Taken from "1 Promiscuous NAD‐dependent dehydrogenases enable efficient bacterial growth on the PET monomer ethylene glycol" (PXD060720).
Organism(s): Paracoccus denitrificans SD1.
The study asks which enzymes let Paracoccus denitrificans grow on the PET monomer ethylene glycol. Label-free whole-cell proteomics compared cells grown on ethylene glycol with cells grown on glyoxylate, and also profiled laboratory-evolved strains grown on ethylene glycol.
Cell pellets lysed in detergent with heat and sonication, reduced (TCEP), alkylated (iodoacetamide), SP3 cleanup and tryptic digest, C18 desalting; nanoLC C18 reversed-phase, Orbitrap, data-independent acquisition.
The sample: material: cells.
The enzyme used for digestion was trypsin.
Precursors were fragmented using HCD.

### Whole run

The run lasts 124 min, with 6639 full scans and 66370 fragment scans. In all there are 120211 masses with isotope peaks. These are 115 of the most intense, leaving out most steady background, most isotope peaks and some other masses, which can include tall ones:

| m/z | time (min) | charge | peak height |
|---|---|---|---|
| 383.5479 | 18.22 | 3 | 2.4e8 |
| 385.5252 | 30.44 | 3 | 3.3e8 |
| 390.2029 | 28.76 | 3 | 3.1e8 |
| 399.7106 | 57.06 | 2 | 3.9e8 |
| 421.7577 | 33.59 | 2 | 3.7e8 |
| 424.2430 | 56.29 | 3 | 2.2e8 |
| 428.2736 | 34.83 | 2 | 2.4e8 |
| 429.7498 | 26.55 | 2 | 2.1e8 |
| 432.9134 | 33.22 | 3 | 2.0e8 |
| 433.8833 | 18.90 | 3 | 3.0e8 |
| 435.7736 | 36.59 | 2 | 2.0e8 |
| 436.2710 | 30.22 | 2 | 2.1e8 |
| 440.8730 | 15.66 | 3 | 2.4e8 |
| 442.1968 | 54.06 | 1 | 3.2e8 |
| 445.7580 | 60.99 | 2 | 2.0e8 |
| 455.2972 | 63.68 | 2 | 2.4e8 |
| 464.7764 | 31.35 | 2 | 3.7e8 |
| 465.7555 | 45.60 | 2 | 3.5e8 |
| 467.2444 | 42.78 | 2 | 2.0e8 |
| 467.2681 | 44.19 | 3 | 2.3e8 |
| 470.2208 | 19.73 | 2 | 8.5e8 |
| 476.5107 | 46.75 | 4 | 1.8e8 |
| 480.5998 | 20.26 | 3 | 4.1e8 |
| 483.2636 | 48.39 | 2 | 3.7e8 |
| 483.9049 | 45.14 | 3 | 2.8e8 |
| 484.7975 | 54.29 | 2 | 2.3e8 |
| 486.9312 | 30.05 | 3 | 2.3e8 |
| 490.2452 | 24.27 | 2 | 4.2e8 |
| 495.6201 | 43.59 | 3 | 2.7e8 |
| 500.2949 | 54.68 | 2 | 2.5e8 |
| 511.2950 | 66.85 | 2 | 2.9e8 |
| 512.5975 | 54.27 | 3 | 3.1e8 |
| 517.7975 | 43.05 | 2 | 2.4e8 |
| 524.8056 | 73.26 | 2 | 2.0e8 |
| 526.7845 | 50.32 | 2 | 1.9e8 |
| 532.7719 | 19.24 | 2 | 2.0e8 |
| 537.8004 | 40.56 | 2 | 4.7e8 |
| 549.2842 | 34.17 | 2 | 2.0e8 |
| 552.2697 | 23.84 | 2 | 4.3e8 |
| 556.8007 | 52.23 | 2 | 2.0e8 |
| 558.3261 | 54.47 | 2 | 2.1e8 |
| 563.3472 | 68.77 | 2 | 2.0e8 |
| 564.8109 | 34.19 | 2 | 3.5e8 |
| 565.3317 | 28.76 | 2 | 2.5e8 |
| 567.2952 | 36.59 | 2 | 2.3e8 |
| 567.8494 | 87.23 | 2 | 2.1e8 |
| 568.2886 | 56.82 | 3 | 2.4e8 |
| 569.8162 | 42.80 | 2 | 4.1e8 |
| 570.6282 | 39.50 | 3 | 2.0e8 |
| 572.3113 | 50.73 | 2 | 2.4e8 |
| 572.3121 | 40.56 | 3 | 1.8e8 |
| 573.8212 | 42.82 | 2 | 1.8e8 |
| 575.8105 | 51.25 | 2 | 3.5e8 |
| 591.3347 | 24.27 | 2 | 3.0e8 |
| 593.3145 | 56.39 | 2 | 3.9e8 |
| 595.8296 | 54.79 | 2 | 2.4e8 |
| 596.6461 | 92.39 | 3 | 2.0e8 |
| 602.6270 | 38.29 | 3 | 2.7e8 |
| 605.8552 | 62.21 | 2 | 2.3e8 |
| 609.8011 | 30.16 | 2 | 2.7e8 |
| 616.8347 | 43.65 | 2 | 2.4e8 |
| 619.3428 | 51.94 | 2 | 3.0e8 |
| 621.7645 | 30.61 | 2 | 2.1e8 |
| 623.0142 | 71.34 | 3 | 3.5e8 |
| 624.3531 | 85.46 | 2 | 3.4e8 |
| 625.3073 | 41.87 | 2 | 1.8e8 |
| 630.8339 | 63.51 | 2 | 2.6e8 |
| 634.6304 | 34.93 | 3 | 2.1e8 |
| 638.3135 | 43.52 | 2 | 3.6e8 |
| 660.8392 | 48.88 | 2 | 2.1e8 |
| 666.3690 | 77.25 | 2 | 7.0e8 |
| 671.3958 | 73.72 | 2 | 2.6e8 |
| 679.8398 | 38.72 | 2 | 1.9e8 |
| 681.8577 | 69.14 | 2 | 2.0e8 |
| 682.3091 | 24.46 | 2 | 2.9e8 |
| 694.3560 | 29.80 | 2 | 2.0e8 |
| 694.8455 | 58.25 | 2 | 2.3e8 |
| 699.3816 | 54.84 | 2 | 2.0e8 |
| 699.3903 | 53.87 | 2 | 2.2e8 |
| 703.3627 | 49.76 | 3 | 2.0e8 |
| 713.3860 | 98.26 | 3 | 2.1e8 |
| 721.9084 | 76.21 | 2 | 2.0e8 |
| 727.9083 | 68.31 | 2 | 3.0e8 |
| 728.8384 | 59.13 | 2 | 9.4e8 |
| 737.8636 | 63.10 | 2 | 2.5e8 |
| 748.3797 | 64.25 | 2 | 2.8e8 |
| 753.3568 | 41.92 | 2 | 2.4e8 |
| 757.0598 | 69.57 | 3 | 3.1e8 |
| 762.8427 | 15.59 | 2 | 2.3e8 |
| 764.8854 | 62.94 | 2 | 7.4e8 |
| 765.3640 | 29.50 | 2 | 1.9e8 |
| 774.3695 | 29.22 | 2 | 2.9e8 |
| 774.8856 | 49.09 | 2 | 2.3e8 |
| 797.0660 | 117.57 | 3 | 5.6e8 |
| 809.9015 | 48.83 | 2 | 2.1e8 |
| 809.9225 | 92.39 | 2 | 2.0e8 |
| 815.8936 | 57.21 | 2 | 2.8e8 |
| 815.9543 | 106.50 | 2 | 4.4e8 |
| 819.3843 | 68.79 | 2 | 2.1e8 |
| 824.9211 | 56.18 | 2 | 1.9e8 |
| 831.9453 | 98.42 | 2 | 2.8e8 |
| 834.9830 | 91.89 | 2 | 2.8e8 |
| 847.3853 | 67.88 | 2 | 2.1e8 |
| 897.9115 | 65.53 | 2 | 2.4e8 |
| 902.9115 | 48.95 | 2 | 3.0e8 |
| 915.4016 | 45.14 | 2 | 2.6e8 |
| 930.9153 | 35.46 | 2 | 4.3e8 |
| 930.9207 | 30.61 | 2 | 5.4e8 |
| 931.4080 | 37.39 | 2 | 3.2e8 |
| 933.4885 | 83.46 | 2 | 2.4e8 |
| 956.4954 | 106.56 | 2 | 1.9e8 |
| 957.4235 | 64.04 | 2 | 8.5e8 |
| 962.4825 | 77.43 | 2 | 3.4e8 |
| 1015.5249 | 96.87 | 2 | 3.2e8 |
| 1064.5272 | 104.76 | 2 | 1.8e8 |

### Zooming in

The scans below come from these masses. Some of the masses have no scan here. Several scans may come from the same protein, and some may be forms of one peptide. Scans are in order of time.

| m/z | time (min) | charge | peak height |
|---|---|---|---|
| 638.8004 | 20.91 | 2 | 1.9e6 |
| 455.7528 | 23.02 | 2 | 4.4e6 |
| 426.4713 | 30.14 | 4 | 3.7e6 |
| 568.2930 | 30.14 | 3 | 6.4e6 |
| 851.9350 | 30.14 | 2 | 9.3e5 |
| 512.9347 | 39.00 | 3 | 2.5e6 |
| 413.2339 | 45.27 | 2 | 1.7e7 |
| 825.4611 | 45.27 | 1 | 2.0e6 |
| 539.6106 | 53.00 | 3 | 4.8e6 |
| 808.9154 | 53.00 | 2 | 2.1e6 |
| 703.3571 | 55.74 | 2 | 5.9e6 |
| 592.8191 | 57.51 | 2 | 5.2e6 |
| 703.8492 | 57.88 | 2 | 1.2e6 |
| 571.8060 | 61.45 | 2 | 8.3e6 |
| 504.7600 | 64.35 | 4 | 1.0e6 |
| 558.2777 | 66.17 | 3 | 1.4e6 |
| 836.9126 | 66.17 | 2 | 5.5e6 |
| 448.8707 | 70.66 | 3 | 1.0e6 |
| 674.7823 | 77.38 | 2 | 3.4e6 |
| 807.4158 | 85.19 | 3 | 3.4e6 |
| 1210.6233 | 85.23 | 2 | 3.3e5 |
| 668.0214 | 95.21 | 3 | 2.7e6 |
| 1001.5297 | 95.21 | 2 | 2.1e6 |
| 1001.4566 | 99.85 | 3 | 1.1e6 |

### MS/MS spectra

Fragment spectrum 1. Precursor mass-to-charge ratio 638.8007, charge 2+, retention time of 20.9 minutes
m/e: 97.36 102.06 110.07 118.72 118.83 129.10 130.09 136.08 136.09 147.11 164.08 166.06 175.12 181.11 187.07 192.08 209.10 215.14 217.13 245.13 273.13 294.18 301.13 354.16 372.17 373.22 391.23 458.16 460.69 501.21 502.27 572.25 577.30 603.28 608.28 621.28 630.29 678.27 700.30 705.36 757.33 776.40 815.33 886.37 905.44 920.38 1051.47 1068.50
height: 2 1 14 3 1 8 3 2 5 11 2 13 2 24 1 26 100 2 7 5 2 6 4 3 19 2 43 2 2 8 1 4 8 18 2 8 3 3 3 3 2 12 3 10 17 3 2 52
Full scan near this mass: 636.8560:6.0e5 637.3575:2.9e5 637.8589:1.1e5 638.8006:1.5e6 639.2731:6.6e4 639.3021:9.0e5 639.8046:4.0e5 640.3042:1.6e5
Top hit: AHYEAQGEPFK
Match probability: 0.99
Protein: Threonine--tRNA ligase (thrS, A1B0M2)
Assigned peaks:
* 209.10 = b2+
* 1068.50 = y9+
* 391.23 = y3+
* 181.11 = a2+
* 372.17 = b3+
* 603.28 = y10++
* 905.44 = y8+
* 110.07 = immonium H
* 776.40 = y7+
* 147.11 = y1+
* 886.37 = b8+
* 129.10 = y1-H2O+
* 577.30 = y5+
* 501.21 = b4+
* 217.13 = PF-CO internal
* 294.18 = y2+
* 245.13 = PF internal
* 572.25 = b5+
* 301.13 = HY internal
* 130.09 = y1-NH3+
* 354.16 = b3-H2O+
* 630.29 = precursor-NH3++
* 700.30 = b6+
* 705.36 = y6+
* 373.22 = y3-H2O+
* 273.13 = HY-CO internal
* 1051.47 = y9-NH3+
* 136.08 = immonium Y
* 757.33 = b7+
* 502.27 = y4-H2O+
* 187.07 = GE internal
* 102.06 = immonium E

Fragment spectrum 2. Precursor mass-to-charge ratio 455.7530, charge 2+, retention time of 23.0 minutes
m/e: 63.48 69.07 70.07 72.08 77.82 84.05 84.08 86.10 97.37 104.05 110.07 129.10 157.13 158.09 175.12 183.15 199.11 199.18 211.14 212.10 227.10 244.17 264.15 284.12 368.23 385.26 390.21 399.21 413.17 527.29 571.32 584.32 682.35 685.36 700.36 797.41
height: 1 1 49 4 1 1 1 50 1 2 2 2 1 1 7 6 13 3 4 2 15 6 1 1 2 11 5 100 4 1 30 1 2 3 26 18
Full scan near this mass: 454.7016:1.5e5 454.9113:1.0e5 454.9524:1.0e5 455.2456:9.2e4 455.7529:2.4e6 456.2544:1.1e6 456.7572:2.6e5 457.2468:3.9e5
Top hit: IPEGEPIR
Match probability: 0.99
Protein: Threonine--tRNA ligase (thrS, A1B0M2)
Assigned peaks:
* 399.21 = y7++
* 86.10 = immonium L/I
* 70.07 = immonium P
* 571.32 = y5+
* 700.36 = y6+
* 797.41 = y7+
* 227.10 = PE internal
* 199.11 = PE-CO internal
* 385.26 = y3+
* 175.12 = y1+
* 183.15 = a2+
* 390.21 = y7-H2O++
* 413.17 = PEGE internal
* 211.14 = b2+
* 682.35 = y6-H2O+
* 368.23 = y3-NH3+
* 284.12 = PEG internal
* 158.09 = y1-NH3+
* 84.05 = immonium E-H2O

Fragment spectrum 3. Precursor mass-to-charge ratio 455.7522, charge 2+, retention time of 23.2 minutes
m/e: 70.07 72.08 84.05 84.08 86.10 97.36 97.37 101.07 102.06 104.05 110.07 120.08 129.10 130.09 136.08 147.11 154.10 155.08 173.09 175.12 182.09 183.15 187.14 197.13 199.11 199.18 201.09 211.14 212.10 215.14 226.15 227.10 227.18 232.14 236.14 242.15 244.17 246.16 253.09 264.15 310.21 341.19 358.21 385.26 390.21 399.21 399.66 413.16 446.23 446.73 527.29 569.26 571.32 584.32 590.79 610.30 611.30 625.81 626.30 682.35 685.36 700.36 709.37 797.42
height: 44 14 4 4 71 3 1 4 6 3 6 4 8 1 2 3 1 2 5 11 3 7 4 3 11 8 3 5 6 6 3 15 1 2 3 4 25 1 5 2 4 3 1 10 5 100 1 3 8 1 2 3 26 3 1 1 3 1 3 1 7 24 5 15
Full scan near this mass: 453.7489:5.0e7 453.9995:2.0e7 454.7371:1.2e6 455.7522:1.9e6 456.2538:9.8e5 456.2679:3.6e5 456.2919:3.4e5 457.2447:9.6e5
Same precursor as scan 2 and at about the same time. The peaks in common include that scan's b2+, y1+, y3+, y5+, y6+, y7+ and y7++.
Top hit: IPEGEPIR
Match probability: 0.99
Protein: Threonine--tRNA ligase (thrS, A1B0M2)
Assigned peaks:
* 399.21 = y7++
* 86.10 = immonium L/I
* 70.07 = immonium P
* 571.32 = y5+
* 700.36 = y6+
* 227.10 = PE internal
* 797.42 = y7+
* 175.12 = y1+
* 199.11 = PE-CO internal
* 385.26 = y3+
* 183.15 = a2+
* 102.06 = immonium E
* 211.14 = b2+
* 390.21 = y7-H2O++
* 84.05 = immonium E-H2O
* 413.16 = PEGE internal
* 682.35 = y6-H2O+

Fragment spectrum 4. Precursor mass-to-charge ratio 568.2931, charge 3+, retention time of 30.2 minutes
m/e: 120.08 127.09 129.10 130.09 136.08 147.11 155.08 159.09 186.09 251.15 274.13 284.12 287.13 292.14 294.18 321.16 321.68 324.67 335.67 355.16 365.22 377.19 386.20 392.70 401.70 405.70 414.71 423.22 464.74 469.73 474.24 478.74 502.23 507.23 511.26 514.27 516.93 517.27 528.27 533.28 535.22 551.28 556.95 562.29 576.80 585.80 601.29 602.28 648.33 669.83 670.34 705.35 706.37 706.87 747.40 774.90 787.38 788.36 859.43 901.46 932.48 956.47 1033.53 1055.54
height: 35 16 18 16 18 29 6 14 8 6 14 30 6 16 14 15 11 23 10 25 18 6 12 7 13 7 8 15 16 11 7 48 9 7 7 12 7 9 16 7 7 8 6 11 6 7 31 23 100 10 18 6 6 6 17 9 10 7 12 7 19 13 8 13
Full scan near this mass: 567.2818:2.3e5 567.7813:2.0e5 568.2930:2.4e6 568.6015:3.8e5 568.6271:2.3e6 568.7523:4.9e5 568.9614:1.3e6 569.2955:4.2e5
Top hit: GPHLQHTGQVPADAFK
Match probability: 0.99
Protein: Threonine--tRNA ligase (thrS, A1B0M2)
Assigned peaks:
* 648.33 = y6+
* 478.74 = b9++
* 120.08 = immonium F
* 284.12 = PAD internal
* 147.11 = y1+
* 355.16 = PADA internal
* 324.67 = y6++
* 932.48 = y9+
* 670.34 = b6+
* 365.22 = y3+
* 129.10 = y1-H2O+
* 747.40 = y7+
* 127.09 = a2+
* 528.27 = b10++
* 130.09 = y1-NH3+
* 292.14 = b3+
* 274.13 = b3-H2O+
* 294.18 = y2+
* 1055.54 = b10+
* 956.47 = b9+
* 386.20 = b7++
* 562.29 = precursor-H2O+++
* 469.73 = b9-H2O++
* 669.83 = b13++
* 335.67 = b6++
* 517.27 = y10++
* 774.90 = y14++
* 502.23 = PADAF internal
* 414.71 = b8++
* 551.28 = y5+
* 1033.53 = y10+
* 186.09 = GQ internal
* 516.93 = y14+++
* 585.80 = y11++
* 405.70 = b8-H2O++
* 533.28 = b5+
* 705.35 = b14++
* 706.87 = y13++ isotope
* 576.80 = b11++
* 155.08 = b2+
* 287.13 = TGQ internal
* 377.19 = b7-H2O++
* 251.15 = HL internal
* 706.37 = y13++

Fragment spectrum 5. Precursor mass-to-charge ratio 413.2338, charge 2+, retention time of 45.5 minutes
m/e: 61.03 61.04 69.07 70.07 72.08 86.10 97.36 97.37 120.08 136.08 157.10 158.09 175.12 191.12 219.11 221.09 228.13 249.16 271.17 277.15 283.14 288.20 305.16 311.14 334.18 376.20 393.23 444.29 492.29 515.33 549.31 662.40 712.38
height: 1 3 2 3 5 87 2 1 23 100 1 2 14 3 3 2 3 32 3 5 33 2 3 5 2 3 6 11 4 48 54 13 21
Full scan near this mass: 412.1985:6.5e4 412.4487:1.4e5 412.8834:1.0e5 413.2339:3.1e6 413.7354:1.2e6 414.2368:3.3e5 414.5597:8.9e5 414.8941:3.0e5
Top hit: IYGVAFR
Match probability: 0.99
Protein: Threonine--tRNA ligase (thrS, A1B0M2)
Assigned peaks:
* 136.08 = immonium Y
* 86.10 = immonium L/I
* 549.31 = y5+
* 249.16 = a2+
* 120.08 = immonium F
* 712.38 = y6+
* 175.12 = y1+
* 393.23 = y3+
* 72.08 = immonium V
* 277.15 = b2+
* 492.29 = y4+
* 228.13 = GVA internal
* 219.11 = AF internal
* 191.12 = AF-CO internal
* 376.20 = y3-NH3+
* 305.16 = y2-NH3+
* 158.09 = y1-NH3+
* 334.18 = b3+
* 221.09 = YG internal
* 157.10 = GV internal

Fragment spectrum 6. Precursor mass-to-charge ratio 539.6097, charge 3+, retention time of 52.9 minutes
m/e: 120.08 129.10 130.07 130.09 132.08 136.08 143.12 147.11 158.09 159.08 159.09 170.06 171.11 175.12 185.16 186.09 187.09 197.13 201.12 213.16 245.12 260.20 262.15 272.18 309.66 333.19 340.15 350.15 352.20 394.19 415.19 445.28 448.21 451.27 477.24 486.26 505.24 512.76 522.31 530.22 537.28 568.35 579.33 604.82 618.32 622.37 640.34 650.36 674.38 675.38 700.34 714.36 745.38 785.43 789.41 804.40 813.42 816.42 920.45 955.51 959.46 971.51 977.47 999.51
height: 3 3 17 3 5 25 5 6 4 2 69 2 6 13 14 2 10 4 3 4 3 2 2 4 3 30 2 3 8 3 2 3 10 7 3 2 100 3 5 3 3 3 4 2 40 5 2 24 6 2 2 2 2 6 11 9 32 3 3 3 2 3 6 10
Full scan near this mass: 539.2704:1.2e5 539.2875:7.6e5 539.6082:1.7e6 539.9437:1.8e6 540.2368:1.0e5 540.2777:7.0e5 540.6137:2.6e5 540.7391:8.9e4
Top hit: LTHVAGAYWLGDASR
Match probability: 0.99
Protein: Threonine--tRNA ligase (thrS, A1B0M2)
Assigned peaks:
* 505.24 = y5+
* 159.09 = immonium W
* 618.32 = y6+
* 813.42 = b8+
* 333.19 = y3+
* 136.08 = immonium Y
* 650.36 = b7+
* 175.12 = y1+
* 448.21 = y4+
* 999.51 = b9+
* 804.40 = y7+
* 352.20 = b3+
* 451.27 = b4+
* 785.43 = a8+
* 171.11 = VA internal
* 143.12 = VA-CO internal
* 622.37 = a7+
* 197.13 = b2-H2O+
* 579.33 = b6+
* 158.09 = y1-NH3+
* 971.51 = a9+
* 245.12 = y2-NH3+
* 350.15 = YW internal
* 309.66 = y6++
* 394.19 = y7-NH3++
* 159.08 = AS internal
* 262.15 = y2+

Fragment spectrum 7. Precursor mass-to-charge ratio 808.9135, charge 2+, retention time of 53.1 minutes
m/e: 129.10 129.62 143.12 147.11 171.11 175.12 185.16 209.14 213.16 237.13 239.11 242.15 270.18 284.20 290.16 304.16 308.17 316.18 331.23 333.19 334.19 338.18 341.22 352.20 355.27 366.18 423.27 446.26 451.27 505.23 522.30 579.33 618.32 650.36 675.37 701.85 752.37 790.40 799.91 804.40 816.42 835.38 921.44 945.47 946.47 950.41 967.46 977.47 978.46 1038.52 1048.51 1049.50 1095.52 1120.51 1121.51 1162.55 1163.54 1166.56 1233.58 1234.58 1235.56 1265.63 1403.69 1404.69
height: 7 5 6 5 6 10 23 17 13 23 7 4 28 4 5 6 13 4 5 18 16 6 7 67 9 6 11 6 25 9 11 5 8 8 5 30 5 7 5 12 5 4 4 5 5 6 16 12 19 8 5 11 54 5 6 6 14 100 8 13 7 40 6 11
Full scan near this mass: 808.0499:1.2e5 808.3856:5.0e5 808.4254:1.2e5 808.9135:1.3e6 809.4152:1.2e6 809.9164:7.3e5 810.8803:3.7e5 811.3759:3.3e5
The same neutral mass as scan 6, at another charge and at about the same time. Shared peaks include that scan's b4+, b6+, b7+, y1+, y3+, y5+, y6+ and y7+.
Top hit: LTHVAGAYWLGDASR
Match probability: 0.99
Protein: Threonine--tRNA ligase (thrS, A1B0M2)
Assigned peaks:
* 1166.56 = y11+
* 352.20 = b3+
* 1095.52 = y10+
* 1265.63 = y12+
* 701.85 = y13++
* 451.27 = b4+
* 237.13 = HV internal
* 333.19 = y3+
* 209.14 = HV-CO internal
* 334.19 = b3-H2O+
* 967.46 = y8+
* 308.17 = HVA internal
* 804.40 = y7+
* 522.30 = b5+
* 423.27 = a4+
* 175.12 = y1+
* 505.23 = y5+
* 650.36 = b7+
* 618.32 = y6+
* 239.11 = TH internal
* 338.18 = THV internal
* 171.11 = VA internal
* 143.12 = VA-CO internal
* 799.91 = precursor-H2O++
* 579.33 = b6+
* 752.37 = y14++

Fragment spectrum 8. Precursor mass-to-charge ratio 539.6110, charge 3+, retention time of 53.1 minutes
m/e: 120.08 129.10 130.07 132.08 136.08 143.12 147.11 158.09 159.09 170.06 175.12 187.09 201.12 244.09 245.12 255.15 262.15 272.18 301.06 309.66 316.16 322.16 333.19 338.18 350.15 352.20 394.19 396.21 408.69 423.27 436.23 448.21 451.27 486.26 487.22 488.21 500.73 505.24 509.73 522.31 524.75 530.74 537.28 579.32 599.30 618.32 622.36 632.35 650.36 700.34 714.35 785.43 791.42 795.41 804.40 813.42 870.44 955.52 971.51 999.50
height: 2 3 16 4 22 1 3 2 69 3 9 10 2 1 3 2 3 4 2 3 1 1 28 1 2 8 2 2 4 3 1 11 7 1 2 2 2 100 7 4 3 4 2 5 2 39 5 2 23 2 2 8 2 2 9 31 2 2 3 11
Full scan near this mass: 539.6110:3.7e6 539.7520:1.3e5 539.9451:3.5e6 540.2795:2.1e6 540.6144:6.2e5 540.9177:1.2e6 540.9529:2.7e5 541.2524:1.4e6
The same neutral mass as scan 7, in a different charge state and at about the same time. Shared peaks include scan 7's b5+, b6+, b7+, y1+, y3+, y5+, y6+ and y7+.
Top hit: LTHVAGAYWLGDASR
Match probability: 0.99
Protein: Threonine--tRNA ligase (thrS, A1B0M2)
Assigned peaks:
* 505.24 = y5+
* 159.09 = immonium W
* 618.32 = y6+
* 813.42 = b8+
* 333.19 = y3+
* 650.36 = b7+
* 136.08 = immonium Y
* 448.21 = y4+
* 999.50 = b9+
* 175.12 = y1+
* 804.40 = y7+
* 352.20 = b3+
* 785.43 = a8+
* 451.27 = b4+
* 622.36 = a7+
* 579.32 = b6+
* 522.31 = b5+
* 971.51 = a9+
* 245.12 = y2-NH3+
* 262.15 = y2+
* 423.27 = a4+
* 309.66 = y6++
* 488.21 = y5-NH3+
* 158.09 = y1-NH3+
* 394.19 = y7-NH3++
* 795.41 = b8-H2O+
* 487.22 = y5-H2O+
* 632.35 = b7-H2O+
* 350.15 = YW internal
* 338.18 = THV internal
* 322.16 = YW-CO internal
* 244.09 = GDA internal
* 316.16 = y3-NH3+

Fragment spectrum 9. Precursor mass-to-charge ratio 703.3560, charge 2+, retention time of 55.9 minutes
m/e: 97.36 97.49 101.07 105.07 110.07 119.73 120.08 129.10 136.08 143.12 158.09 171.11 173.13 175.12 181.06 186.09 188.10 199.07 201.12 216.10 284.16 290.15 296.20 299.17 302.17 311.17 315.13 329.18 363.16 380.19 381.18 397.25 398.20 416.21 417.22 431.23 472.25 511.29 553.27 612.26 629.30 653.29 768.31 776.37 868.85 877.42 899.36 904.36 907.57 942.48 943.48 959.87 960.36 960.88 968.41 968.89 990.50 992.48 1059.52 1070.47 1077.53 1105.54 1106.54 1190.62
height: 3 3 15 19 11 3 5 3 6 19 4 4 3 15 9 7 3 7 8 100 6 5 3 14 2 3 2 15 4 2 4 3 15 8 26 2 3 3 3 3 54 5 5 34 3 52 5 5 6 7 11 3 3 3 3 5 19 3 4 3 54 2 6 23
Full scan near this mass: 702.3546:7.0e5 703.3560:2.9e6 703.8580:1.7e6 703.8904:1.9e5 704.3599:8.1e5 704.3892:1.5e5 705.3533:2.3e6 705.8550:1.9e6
Top hit: SQISLTFPDGNAR
Match probability: 0.99
Protein: Threonine--tRNA ligase (thrS, A1B0M2)
Assigned peaks:
* 216.10 = b2+
* 1077.53 = y10+
* 629.30 = y6+
* 877.42 = y8+
* 776.37 = y7+
* 417.22 = y4+
* 1190.62 = y11+
* 990.50 = y9+
* 101.07 = immonium Q
* 175.12 = y1+
* 329.18 = b3+
* 398.20 = b4-H2O+
* 201.12 = IS internal
* 416.21 = b4+
* 199.07 = b2-NH3+
* 186.09 = NA internal
* 284.16 = SLT-H2O internal
* 120.08 = immonium F
* 1059.52 = y10-H2O+
* 158.09 = y1-NH3+
* 173.13 = IS-CO internal
* 511.29 = b5-H2O+
* 188.10 = a2+
* 311.17 = b3-H2O+
* 302.17 = SLT internal

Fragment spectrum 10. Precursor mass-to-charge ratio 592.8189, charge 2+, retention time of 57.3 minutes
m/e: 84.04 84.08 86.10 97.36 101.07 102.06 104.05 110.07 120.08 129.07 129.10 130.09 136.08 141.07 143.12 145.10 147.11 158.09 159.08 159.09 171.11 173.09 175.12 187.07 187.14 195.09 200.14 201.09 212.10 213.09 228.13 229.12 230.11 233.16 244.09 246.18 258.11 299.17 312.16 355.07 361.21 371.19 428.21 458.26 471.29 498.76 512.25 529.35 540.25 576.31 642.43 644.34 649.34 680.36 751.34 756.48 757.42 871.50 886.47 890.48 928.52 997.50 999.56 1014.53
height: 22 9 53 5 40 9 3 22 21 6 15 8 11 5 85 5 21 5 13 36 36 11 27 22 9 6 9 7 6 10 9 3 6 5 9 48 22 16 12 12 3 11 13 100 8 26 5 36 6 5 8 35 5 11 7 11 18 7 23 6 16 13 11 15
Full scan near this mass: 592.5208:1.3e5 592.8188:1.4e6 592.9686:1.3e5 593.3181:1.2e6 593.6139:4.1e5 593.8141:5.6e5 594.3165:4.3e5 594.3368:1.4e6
Top hit: AVQELWPDVK
Match probability: 0.80
Also possible: AVQEIWPDVK (0.20)
The I/L forms fit the peaks equally well.
Protein: Threonine--tRNA ligase (thrS, A1B0M2)
Assigned peaks, taking the likeliest candidate:
* 458.26 = y4+
* 143.12 = a2+
* 86.10 = immonium L/I
* 246.18 = y2+
* 101.07 = immonium Q
* 159.09 = immonium W
* 171.11 = b2+
* 644.34 = y5+
* 498.76 = y8-H2O++
* 886.47 = y7+
* 84.04 = immonium E-H2O
* 147.11 = y1+
* 757.42 = y6+
* 299.17 = b3+
* 1014.53 = y8+
* 129.10 = y1-H2O+
* 997.50 = y8-NH3+
* 428.21 = b4+
* 312.16 = PDV internal
* 371.19 = QEL internal
* 213.09 = PD internal
* 102.06 = immonium E
* 84.08 = immonium K-NH3
* 200.14 = VQ-CO internal
* 228.13 = VQ internal
* 130.09 = y1-NH3+
* 512.25 = LWPD internal
* 361.21 = y3+
Probably co-isolated: GEAGDNIGALLR (2+, m/z 593.31): y1+ 175.12, b2+ 187.07, b3+ 258.11, y5+ 529.35, y6+ 642.43, y7+ 756.48, y8+ 871.50, y9+ 928.52, y10+ 999.56

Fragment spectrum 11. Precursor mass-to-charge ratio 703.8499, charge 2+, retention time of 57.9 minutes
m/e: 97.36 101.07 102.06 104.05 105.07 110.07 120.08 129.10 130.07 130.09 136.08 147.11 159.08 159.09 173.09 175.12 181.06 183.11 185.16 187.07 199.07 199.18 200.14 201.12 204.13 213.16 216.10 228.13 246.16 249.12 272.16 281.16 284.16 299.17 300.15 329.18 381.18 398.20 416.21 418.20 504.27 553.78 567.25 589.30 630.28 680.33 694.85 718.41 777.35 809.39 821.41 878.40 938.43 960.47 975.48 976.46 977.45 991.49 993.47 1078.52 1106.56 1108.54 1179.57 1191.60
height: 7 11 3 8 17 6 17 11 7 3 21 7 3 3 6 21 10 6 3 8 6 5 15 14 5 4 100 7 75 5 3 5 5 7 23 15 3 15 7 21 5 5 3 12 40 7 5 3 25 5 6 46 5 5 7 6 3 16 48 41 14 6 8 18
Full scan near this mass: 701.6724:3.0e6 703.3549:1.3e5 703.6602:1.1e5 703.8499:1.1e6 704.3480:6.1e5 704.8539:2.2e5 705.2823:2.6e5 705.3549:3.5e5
Relative to scan 9, this peptide measures about 0.99 Da heavier. Recurring here: that scan's b2+, b3+, b4+ and y1+. Shifted by that mass: scan 9's y4+ to 418.20, y6+ to 630.28, y7+ to 777.35, y8+ to 878.40, y9+ to 991.49.
Top hit: SQISLTFPDGN[+0.9840]AR
Match probability: 0.99
Protein: Threonine--tRNA ligase (thrS, A1B0M2)
Assigned peaks:
* 216.10 = b2+
* 246.16 = y2+
* 878.40 = y8+
* 1078.52 = y10+
* 630.28 = y6+
* 777.35 = y7+
* 418.20 = y4+
* 175.12 = y1+
* 1191.60 = y11+
* 120.08 = immonium F
* 991.49 = y9+
* 398.20 = b4-H2O+
* 329.18 = b3+
* 201.12 = IS internal
* 101.07 = immonium Q
* 187.07 = N[+0.9840]A internal
* 416.21 = b4+
* 183.11 = IS-H2O internal
* 199.07 = b2-NH3+
* 249.12 = TF internal
* 159.08 = N[+0.9840]A-CO internal

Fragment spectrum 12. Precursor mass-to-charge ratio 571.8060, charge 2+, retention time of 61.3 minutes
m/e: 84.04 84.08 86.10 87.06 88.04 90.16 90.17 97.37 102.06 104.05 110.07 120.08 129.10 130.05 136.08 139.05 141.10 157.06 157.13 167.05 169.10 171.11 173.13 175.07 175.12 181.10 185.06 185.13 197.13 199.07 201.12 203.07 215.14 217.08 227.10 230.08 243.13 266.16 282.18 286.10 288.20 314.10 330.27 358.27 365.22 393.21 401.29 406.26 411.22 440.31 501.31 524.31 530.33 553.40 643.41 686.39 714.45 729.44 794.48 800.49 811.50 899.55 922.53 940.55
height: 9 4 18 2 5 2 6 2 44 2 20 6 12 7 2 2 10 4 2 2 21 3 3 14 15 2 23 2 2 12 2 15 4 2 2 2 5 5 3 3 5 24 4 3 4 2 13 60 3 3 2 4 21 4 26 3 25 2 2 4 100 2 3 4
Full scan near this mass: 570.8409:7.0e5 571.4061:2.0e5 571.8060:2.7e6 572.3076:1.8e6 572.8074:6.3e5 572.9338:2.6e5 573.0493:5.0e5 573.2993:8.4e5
Top hit: DSEPALELIR
Match probability: 0.99
Protein: Threonine--tRNA ligase (thrS, A1B0M2)
Assigned peaks:
* 811.50 = y7+
* 406.26 = y7++
* 102.06 = immonium E
* 643.41 = y5+
* 714.45 = y6+
* 314.10 = b3-H2O+
* 185.06 = b2-H2O+
* 530.33 = y4+
* 169.10 = PA internal
* 86.10 = immonium L/I
* 203.07 = b2+
* 175.12 = y1+
* 175.07 = a2+
* 401.29 = y3+
* 199.07 = SE-H2O internal
* 141.10 = PA-CO internal
* 84.04 = immonium E-H2O
* 288.20 = y2+
* 88.04 = a1+
* 243.13 = LE internal
* 215.14 = LE-CO internal
* 524.31 = PALEL internal
* 940.55 = y8+
* 282.18 = PAL internal
* 411.22 = EPAL internal
* 922.53 = y8-H2O+
* 227.10 = EP internal
* 157.13 = AL-CO internal
* 217.08 = SE internal
* 794.48 = y7-NH3+
* 185.13 = AL internal

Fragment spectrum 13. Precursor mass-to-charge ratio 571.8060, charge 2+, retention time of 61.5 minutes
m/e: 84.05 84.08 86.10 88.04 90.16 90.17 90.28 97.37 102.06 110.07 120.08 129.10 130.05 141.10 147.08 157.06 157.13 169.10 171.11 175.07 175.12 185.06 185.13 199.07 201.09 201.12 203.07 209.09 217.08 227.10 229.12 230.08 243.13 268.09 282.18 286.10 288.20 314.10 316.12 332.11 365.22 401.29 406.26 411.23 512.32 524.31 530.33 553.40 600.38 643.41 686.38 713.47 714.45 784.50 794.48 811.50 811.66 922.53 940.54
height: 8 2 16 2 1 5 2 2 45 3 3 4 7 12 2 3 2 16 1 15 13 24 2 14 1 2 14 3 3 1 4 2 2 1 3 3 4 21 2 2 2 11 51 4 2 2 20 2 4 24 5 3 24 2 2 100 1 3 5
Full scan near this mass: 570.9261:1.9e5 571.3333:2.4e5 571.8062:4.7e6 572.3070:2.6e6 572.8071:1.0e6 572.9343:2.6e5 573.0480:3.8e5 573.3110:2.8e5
The same precursor as scan 12 and at about the same time. Recurring here: that scan's y2+, y3+, y4+, y5+, y6+, y7+, y7++ and y8+.
Top hit: DSEPALELIR
Match probability: 0.99
Protein: Threonine--tRNA ligase (thrS, A1B0M2)
Assigned peaks:
* 811.50 = y7+
* 406.26 = y7++
* 102.06 = immonium E
* 643.41 = y5+
* 714.45 = y6+
* 185.06 = b2-H2O+
* 314.10 = b3-H2O+
* 530.33 = y4+
* 86.10 = immonium L/I
* 169.10 = PA internal
* 175.07 = a2+
* 199.07 = SE-H2O internal
* 203.07 = b2+
* 175.12 = y1+
* 141.10 = PA-CO internal
* 401.29 = y3+
* 84.05 = immonium E-H2O
* 940.54 = y8+
* 411.23 = EPAL internal
* 288.20 = y2+
* 282.18 = PAL internal
* 922.53 = y8-H2O+
* 217.08 = SE internal
* 209.09 = EP-H2O internal
* 88.04 = a1+
* 524.31 = PALEL internal
* 185.13 = AL internal
* 157.13 = AL-CO internal
* 794.48 = y7-NH3+
* 243.13 = LE internal
* 332.11 = b3+
* 512.32 = y4-H2O+
* 227.10 = EP internal

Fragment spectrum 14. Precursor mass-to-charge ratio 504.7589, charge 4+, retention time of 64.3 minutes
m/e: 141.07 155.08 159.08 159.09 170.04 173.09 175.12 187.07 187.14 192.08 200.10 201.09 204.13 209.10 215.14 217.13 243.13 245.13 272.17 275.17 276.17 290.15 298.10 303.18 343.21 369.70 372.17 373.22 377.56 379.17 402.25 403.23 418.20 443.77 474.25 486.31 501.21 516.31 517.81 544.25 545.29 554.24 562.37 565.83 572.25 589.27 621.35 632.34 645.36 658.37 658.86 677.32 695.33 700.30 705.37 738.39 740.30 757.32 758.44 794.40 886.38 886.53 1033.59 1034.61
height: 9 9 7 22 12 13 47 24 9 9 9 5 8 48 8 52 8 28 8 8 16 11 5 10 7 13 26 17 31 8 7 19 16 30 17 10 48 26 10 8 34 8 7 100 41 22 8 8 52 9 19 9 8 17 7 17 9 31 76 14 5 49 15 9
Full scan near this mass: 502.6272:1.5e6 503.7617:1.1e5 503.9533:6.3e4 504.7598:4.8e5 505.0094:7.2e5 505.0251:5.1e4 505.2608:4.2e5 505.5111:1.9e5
Compared with scan 1, the neutral mass is about 739.42 Da heavier. The peaks in common include scan 1's b2+, b3+, b4+, b5+, b6+, b7+ and b8+. Moved by the same mass: that scan's y1+ to 886.53 (y7+ here), y2+ to 1033.59 (y8+ here).
Top hit: AHYEAQGEPFKIELLDR
Match probability: 0.99
Protein: Threonine--tRNA ligase (thrS, A1B0M2)
Assigned peaks:
* 565.83 = y9++
* 758.44 = y6+
* 645.36 = y5+
* 217.13 = PF-CO internal
* 886.53 = y7+
* 501.21 = b4+
* 209.10 = b2+
* 175.12 = y1+
* 572.25 = b5+
* 757.32 = b7+
* 377.56 = y9+++
* 443.77 = y7++
* 245.13 = PF internal
* 516.31 = y4+
* 372.17 = b3+
* 187.07 = GE internal
* 403.23 = y3+
* 658.86 = y11++
* 700.30 = b6+
* 373.22 = PFK internal
* 276.17 = FK internal
* 1033.59 = y8+
* 173.09 = EA-CO internal
* 290.15 = y2+
* 486.31 = PFKI internal
* 200.10 = AQ internal
* 740.30 = b7-NH3+
* 544.25 = a5+
* 621.35 = y10-H2O++
* 215.14 = IE-CO internal
* 243.13 = IE internal
* 554.24 = b5-H2O+
* 379.17 = b7++
* 159.08 = GE-CO internal
* 886.38 = b8+
* 201.09 = EA internal

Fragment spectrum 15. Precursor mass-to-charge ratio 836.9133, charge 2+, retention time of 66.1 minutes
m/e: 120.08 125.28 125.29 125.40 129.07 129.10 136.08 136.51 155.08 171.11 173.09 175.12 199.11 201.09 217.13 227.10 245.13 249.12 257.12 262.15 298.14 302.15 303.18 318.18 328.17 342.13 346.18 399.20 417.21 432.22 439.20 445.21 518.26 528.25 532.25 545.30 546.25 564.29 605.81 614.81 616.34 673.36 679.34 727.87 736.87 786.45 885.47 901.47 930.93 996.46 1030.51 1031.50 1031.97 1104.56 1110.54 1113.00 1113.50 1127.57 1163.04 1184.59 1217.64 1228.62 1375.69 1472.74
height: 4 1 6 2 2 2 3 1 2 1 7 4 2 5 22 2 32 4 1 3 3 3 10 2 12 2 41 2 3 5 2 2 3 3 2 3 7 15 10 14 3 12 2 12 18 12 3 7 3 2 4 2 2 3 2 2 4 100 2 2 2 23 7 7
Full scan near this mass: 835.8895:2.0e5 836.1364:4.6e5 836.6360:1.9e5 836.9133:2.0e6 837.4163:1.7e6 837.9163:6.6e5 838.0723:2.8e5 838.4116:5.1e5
Top hit: AEPFTPEDLGAIEQR
Match probability: 0.99
Protein: Threonine--tRNA ligase (thrS, A1B0M2)
Assigned peaks:
* 1127.57 = y10+
* 346.18 = PFT internal
* 245.13 = PF internal
* 1228.62 = y11+
* 217.13 = PF-CO internal
* 736.87 = y13++
* 564.29 = y10++
* 614.81 = y11++
* 786.45 = y7+
* 727.87 = y13-H2O++
* 673.36 = y6+
* 328.17 = PFT-H2O internal
* 605.81 = y11-H2O++
* 303.18 = y2+
* 546.25 = b5+
* 173.09 = a2+
* 1472.74 = y13+
* 901.47 = y8+
* 1375.69 = y12+
* 201.09 = b2+
* 432.22 = y3+
* 120.08 = immonium F
* 1030.51 = y9+
* 175.12 = y1+
* 249.12 = FT internal
* 298.14 = b3+
* 417.21 = a4+
* 545.30 = y4+
* 528.25 = b5-H2O+
* 518.26 = a5+
* 616.34 = y5+
* 679.34 = y12-H2O++
* 129.07 = GA internal
* 227.10 = EP internal
* 1110.54 = y10-NH3+
* 342.13 = PED internal
* 445.21 = b4+
* 199.11 = TP internal
* 171.11 = LG internal

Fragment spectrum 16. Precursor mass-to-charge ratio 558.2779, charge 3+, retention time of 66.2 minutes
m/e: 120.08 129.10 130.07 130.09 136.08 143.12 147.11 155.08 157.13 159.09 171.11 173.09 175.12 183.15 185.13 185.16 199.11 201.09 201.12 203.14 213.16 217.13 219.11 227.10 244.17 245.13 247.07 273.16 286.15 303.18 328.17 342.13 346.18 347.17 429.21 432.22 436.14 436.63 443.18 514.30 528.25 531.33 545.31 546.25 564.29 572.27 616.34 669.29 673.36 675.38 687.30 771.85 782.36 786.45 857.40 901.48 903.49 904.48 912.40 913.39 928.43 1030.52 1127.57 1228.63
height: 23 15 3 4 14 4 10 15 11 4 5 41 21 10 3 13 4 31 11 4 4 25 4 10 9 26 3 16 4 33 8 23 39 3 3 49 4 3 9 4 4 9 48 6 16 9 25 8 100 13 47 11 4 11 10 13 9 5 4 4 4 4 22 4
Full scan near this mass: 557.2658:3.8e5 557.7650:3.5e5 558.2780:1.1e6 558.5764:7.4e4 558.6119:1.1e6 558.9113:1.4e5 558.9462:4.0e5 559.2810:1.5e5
Same neutral mass as scan 15, at another charge and at about the same time. Recurring here: that scan's y5+, y6+, y7+, y8+, y9+, y10+, y10++ and y11+.
Top hit: AEPFTPEDLGAIEQR
Match probability: 0.99
Protein: Threonine--tRNA ligase (thrS, A1B0M2)
Assigned peaks:
* 673.36 = y6+
* 432.22 = y3+
* 545.31 = y4+
* 687.30 = PFTPED internal
* 173.09 = a2+
* 346.18 = PFT internal
* 303.18 = y2+
* 201.09 = b2+
* 245.13 = PF internal
* 217.13 = PF-CO internal
* 616.34 = y5+
* 120.08 = immonium F
* 342.13 = PED internal
* 1127.57 = y10+
* 175.12 = y1+
* 273.16 = y4++
* 564.29 = y10++
* 901.48 = y8+
* 157.13 = AI-CO internal
* 786.45 = y7+
* 227.10 = EP internal
* 443.18 = TPED internal
* 572.27 = PFTPE internal
* 328.17 = PFT-H2O internal
* 171.11 = LG internal
* 286.15 = y2-NH3+
* 528.25 = b5-H2O+
* 1228.63 = y11+
* 199.11 = TP internal
* 143.12 = LG-CO internal
* 1030.52 = y9+
* 185.13 = AI internal

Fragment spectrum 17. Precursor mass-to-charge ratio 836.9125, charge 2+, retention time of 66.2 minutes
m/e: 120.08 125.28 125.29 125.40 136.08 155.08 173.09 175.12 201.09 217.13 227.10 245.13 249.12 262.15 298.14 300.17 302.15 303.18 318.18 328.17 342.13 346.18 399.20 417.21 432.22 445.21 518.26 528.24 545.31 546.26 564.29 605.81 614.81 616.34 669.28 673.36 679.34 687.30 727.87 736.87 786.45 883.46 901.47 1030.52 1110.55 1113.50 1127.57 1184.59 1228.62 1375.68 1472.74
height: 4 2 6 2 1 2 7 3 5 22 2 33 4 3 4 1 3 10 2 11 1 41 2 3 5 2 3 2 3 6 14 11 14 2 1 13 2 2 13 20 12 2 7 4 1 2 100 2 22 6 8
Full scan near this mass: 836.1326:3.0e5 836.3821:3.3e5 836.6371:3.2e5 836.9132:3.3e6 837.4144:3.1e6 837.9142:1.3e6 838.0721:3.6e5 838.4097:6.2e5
The same neutral mass as scan 16, in a different charge state and at about the same time. Recurring here: scan 16's y5+, y6+, y7+, y8+, y9+, y10+, y10++ and y11+.
Top hit: AEPFTPEDLGAIEQR
Match probability: 0.99
Protein: Threonine--tRNA ligase (thrS, A1B0M2)
Assigned peaks:
* 1127.57 = y10+
* 346.18 = PFT internal
* 245.13 = PF internal
* 1228.62 = y11+
* 217.13 = PF-CO internal
* 736.87 = y13++
* 564.29 = y10++
* 614.81 = y11++
* 727.87 = y13-H2O++
* 673.36 = y6+
* 786.45 = y7+
* 328.17 = PFT-H2O internal
* 605.81 = y11-H2O++
* 303.18 = y2+
* 1472.74 = y13+
* 901.47 = y8+
* 173.09 = a2+
* 546.26 = b5+
* 1375.68 = y12+
* 432.22 = y3+
* 201.09 = b2+
* 1030.52 = y9+
* 249.12 = FT internal
* 298.14 = b3+
* 120.08 = immonium F
* 417.21 = a4+
* 545.31 = y4+
* 175.12 = y1+
* 518.26 = a5+
* 227.10 = EP internal
* 528.24 = b5-H2O+
* 883.46 = y8-H2O+
* 445.21 = b4+
* 616.34 = y5+
* 687.30 = PFTPED internal
* 679.34 = y12-H2O++
* 342.13 = PED internal
* 1110.55 = y10-NH3+

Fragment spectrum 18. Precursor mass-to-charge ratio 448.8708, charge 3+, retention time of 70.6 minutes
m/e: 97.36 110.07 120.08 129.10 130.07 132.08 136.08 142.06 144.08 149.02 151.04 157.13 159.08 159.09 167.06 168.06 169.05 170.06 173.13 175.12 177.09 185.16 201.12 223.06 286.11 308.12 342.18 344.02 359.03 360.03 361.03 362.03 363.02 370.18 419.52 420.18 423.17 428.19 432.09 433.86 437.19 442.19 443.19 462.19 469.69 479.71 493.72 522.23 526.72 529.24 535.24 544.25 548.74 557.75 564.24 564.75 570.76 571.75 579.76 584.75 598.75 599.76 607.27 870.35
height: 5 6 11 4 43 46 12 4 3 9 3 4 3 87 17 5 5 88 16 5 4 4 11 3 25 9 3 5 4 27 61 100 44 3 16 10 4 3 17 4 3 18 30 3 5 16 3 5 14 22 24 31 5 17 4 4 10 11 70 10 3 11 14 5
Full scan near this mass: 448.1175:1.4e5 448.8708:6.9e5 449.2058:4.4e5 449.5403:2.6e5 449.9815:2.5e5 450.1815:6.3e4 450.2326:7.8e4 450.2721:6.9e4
Top hit: no confident match

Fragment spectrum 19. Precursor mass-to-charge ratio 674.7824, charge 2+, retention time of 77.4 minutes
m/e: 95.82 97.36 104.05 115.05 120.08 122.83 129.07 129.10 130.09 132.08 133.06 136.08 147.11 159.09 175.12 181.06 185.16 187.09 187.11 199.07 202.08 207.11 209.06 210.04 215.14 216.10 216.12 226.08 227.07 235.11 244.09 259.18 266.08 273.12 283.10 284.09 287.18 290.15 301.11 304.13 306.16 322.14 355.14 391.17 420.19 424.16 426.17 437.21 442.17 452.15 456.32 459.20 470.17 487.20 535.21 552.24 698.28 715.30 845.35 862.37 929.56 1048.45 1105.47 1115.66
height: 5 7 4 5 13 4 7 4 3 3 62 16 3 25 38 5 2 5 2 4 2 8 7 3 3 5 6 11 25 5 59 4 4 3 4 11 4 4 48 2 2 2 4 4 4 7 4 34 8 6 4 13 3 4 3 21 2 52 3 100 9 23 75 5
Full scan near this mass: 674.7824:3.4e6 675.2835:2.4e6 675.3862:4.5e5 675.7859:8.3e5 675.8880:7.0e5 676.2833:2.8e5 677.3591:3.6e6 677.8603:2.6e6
Top hit: DQGWFYDFDR
Match probability: 0.99
Protein: Threonine--tRNA ligase (thrS, A1B0M2)
Assigned peaks:
* 862.37 = y6+
* 1105.47 = y8+
* 244.09 = b2+
* 715.30 = y5+
* 301.11 = b3+
* 175.12 = y1+
* 437.21 = y3+
* 227.07 = b2-NH3+
* 159.09 = immonium W
* 1048.45 = y7+
* 552.24 = y4+
* 136.08 = immonium Y
* 459.20 = a4+
* 120.08 = immonium F
* 284.09 = b3-NH3+
* 226.08 = b2-H2O+
* 216.10 = a2+
* 487.20 = b4+
* 391.17 = GWF internal
* 426.17 = FYD internal
* 283.10 = b3-H2O+
* 290.15 = y2+
* 420.19 = y3-NH3+
* 845.35 = y6-NH3+
* 470.17 = b4-NH3+
* 273.12 = a3+
* 535.21 = y4-NH3+
* 698.28 = y5-NH3+

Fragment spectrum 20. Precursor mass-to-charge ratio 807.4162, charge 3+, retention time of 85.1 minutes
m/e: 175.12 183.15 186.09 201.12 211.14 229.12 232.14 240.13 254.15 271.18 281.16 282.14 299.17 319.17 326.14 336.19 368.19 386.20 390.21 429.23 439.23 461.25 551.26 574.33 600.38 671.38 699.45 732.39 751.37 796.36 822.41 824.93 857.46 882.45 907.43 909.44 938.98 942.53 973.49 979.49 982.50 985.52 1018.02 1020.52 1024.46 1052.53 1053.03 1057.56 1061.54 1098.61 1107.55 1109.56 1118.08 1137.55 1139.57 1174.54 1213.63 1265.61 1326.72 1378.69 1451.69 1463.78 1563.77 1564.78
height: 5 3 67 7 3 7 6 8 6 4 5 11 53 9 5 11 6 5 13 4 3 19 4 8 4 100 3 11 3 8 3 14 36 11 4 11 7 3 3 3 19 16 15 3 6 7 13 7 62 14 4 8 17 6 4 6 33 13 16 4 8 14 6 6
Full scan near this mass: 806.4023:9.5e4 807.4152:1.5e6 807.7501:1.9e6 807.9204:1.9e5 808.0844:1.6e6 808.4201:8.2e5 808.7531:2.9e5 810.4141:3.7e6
Top hit: NAISASLDGQHIDLQWPIAASGR
Match probability: 0.99
Protein: Threonine--tRNA ligase (thrS, A1B0M2)
Assigned peaks:
* 671.38 = y7+
* 186.09 = b2+
* 1061.54 = y20++
* 299.17 = b3+
* 857.46 = y8+
* 1213.63 = y11+
* 982.50 = y18++
* 461.25 = y5+
* 1118.08 = y21++
* 1326.72 = y12+
* 985.52 = y9+
* 1018.02 = y19++
* 1098.61 = y10+
* 824.93 = y15++
* 1463.78 = y13+
* 1053.03 = y20-NH3++
* 390.21 = y4+
* 732.39 = y13++
* 282.14 = b3-NH3+
* 882.45 = y16++
* 336.19 = y7++
* 319.17 = y3+
* 574.33 = y6+
* 1109.56 = y21-NH3++
* 201.12 = IS internal
* 938.98 = y17++
* 229.12 = LD internal
* 1052.53 = y20-H2O++
* 1564.78 = b15+ isotope
* 368.19 = b4-H2O+
* 1563.77 = b15+
* 232.14 = y2+
* 386.20 = b4+
* 281.16 = b3-H2O+
* 175.12 = y1+
* 429.23 = y8++
* 271.18 = a3+
* 439.23 = b5-H2O+
* 211.14 = PI internal
* 183.15 = PI-CO internal
* 973.49 = y18-H2O++

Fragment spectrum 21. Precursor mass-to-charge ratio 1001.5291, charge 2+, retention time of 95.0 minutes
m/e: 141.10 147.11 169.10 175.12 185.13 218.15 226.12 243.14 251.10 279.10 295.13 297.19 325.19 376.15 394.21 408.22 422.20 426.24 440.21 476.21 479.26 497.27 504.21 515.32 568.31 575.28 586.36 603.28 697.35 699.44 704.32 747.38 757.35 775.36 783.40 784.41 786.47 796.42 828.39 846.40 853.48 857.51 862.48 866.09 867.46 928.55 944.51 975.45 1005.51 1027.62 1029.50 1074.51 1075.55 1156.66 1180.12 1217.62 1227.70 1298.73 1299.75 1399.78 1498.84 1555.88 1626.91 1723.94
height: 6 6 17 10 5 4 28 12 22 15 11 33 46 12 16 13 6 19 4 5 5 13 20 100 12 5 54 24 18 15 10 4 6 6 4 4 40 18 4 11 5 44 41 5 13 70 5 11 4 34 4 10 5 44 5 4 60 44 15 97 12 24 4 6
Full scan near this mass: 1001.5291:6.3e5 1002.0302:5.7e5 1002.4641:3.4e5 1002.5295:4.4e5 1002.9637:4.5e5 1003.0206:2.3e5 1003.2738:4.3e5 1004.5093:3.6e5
Top hit: DYPAGVTAAEVAASIAPSLAK
Match probability: 0.99
Protein: Threonine--tRNA ligase (thrS, A1B0M2)
Assigned peaks:
* 515.32 = y5+
* 1399.78 = y15+
* 928.55 = y10+
* 1227.70 = y13+
* 586.36 = y6+
* 325.19 = PAGV internal
* 857.51 = y9+
* 1298.73 = y14+
* 1156.66 = y12+
* 862.48 = y19++
* 786.47 = y8+
* 1027.62 = y11+
* 226.12 = PAG internal
* 603.28 = b6+
* 1555.88 = y17+
* 251.10 = a2+
* 504.21 = b5+
* 426.24 = PAGVT internal
* 169.10 = PA internal
* 699.44 = y7+
* 279.10 = b2+
* 497.27 = PAGVTA internal
* 1498.84 = y16+
* 376.15 = b3+
* 846.40 = b9+
* 975.45 = b10+
* 704.32 = b7+
* 1074.51 = b11+
* 775.36 = b8+
* 147.11 = y1+
* 141.10 = PA-CO internal
* 1723.94 = y19+
* 757.35 = b8-H2O+
* 185.13 = IA internal
* 575.28 = a6+
* 476.21 = a5+
* 853.48 = y19-H2O++
* 1626.91 = y18+
* 828.39 = b9-H2O+
* 218.15 = y2+

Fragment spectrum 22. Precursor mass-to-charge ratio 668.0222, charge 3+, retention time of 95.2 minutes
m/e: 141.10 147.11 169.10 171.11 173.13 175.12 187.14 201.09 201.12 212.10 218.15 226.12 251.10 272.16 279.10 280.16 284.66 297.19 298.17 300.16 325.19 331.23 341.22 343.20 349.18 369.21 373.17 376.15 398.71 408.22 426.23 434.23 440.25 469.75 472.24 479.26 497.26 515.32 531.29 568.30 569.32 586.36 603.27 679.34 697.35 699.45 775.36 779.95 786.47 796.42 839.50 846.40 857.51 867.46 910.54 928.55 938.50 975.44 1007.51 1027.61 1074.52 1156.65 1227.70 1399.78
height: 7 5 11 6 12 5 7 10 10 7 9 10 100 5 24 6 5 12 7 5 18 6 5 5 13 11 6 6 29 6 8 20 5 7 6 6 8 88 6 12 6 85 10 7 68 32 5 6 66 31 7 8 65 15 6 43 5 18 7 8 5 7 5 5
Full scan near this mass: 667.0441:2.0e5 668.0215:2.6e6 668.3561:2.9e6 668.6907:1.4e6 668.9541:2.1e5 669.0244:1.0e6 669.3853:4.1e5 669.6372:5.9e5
The same neutral mass as scan 21, in a different charge state and at about the same time. The peaks in common include scan 21's y6+, y8+, y9+, y10+, y11+, y12+, y13+ and y15+.
Top hit: DYPAGVTAAEVAASIAPSLAK
Match probability: 0.99
Protein: Threonine--tRNA ligase (thrS, A1B0M2)
Assigned peaks:
* 251.10 = a2+
* 515.32 = y5+
* 586.36 = y6+
* 786.47 = y8+
* 857.51 = y9+
* 928.55 = y10+
* 279.10 = b2+
* 325.19 = PAGV internal
* 975.44 = b10+
* 169.10 = PA internal
* 369.21 = SIAP internal
* 201.12 = y2-NH3+
* 226.12 = PAG internal
* 603.27 = b6+
* 201.09 = AE internal
* 218.15 = y2+
* 1027.61 = y11+
* 846.40 = b9+
* 426.23 = PAGVT internal
* 141.10 = PA-CO internal
* 1156.65 = y12+
* 839.50 = y9-H2O+
* 910.54 = y10-H2O+
* 331.23 = y3+
* 376.15 = b3+
* 373.17 = TAAE internal
* 171.11 = VA internal
* 1227.70 = y13+
* 300.16 = AEV internal
* 341.22 = y7-H2O++
* 272.16 = VTA internal
* 775.36 = b8+
* 147.11 = y1+
* 343.20 = VTAA internal
* 1399.78 = y15+

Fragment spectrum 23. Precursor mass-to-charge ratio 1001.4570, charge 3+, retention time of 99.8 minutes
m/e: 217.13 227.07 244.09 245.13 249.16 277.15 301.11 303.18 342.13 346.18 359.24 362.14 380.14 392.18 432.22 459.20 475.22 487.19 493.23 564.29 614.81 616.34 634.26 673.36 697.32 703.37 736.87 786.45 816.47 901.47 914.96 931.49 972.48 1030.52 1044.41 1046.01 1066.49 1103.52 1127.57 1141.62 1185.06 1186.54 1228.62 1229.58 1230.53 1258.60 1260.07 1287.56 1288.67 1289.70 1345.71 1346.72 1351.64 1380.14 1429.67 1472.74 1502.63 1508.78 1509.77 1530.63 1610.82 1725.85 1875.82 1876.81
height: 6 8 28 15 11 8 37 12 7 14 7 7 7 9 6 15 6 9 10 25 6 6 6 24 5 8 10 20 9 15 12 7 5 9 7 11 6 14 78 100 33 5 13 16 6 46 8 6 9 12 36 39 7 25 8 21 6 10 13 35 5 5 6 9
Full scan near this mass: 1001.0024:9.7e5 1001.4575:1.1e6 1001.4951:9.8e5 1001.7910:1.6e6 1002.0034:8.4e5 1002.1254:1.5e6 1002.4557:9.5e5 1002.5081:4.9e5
Relative to scan 15, this peptide measures about 1329.54 Da heavier. Recurring here: scan 15's y8+, y9+, y10+, y10++, y11+, y11++, y13+ and y13++. Moved by the same mass: scan 15's b2+ to 1530.63 (b12+ here).
Top hit: DQGWFYDFDRAEPFTPEDLGAIEQR
Match probability: 0.99
Protein: Threonine--tRNA ligase (thrS, A1B0M2)
Assigned peaks:
* 1127.57 = y10+
* 1258.60 = y21++
* 301.11 = b3+
* 1530.63 = b12+
* 1185.06 = y20++
* 244.09 = b2+
* 1380.14 = y23++
* 564.29 = y10++
* 673.36 = y6+
* 1472.74 = y13+
* 786.45 = y7+
* 459.20 = a4+
* 901.47 = y8+
* 245.13 = PF internal
* 1103.52 = y19++
* 346.18 = PFT internal
* 1228.62 = y11+
* 303.18 = y2+
* 914.96 = y16++
* 1046.01 = y18++
* 736.87 = y13++
* 1030.52 = y9+
* 487.19 = b4+
* 227.07 = b2-NH3+
* 342.13 = PED internal
* 614.81 = y11++
* 634.26 = b5+
* 475.22 = EPFT internal
* 217.13 = PF-CO internal
* 1502.63 = a12+
* 616.34 = y5+
* 432.22 = y3+
* 972.48 = y17++
Probably co-isolated: LYDTYGFPLDLTQDALR (2+, m/z 1001.00): b2+ 277.15, y3+ 359.24, b3+ 392.18, b4+ 493.23, y6+ 703.37, y8+ 931.49, y10+ 1141.62, y12+ 1345.71, y13+ 1508.78

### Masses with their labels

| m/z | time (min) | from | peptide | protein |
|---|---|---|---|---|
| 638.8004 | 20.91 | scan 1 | AHYEAQGEPFK | thrS |
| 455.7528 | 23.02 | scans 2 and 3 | IPEGEPIR | thrS |
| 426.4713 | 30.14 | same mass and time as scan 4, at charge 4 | GPHLQHTGQVPADAFK | thrS |
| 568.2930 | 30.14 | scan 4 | GPHLQHTGQVPADAFK | thrS |
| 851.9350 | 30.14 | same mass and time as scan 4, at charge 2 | GPHLQHTGQVPADAFK | thrS |
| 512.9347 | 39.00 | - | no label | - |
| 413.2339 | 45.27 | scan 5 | IYGVAFR | thrS |
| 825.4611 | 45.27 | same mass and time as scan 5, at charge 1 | IYGVAFR | thrS |
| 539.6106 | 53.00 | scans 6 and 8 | LTHVAGAYWLGDASR | thrS |
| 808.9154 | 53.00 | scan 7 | LTHVAGAYWLGDASR | thrS |
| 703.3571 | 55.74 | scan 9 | SQISLTFPDGNAR | thrS |
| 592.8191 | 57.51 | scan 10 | AVQELWPDVK (I or L uncertain) | thrS |
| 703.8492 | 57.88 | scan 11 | SQISLTFPDGN[+0.9840]AR | thrS |
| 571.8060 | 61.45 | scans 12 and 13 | DSEPALELIR | thrS |
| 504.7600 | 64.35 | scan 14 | AHYEAQGEPFKIELLDR | thrS |
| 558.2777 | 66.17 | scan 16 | AEPFTPEDLGAIEQR | thrS |
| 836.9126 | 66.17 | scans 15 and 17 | AEPFTPEDLGAIEQR | thrS |
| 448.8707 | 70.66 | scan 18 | no label | - |
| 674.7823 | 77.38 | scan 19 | DQGWFYDFDR | thrS |
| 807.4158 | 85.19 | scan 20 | NAISASLDGQHIDLQWPIAASGR | thrS |
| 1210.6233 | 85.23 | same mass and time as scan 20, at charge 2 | NAISASLDGQHIDLQWPIAASGR | thrS |
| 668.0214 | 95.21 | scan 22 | DYPAGVTAAEVAASIAPSLAK | thrS |
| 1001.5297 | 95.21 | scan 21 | DYPAGVTAAEVAASIAPSLAK | thrS |
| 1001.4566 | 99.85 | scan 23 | DQGWFYDFDRAEPFTPEDLGAIEQR | thrS |

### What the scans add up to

- Scans 1, 2, 3, 4, 5, 6, 7, 8, 9, 10, 11, 12, 13, 14, 15, 16, 17, 19, 20, 21, 22 and 23: 14 peptides of Threonine--tRNA ligase (thrS, A1B0M2). These scans cover residues 2-58, 66-75, 85-94, 102-126, 149-173, 186-216 and 222-228 of its 648 residues.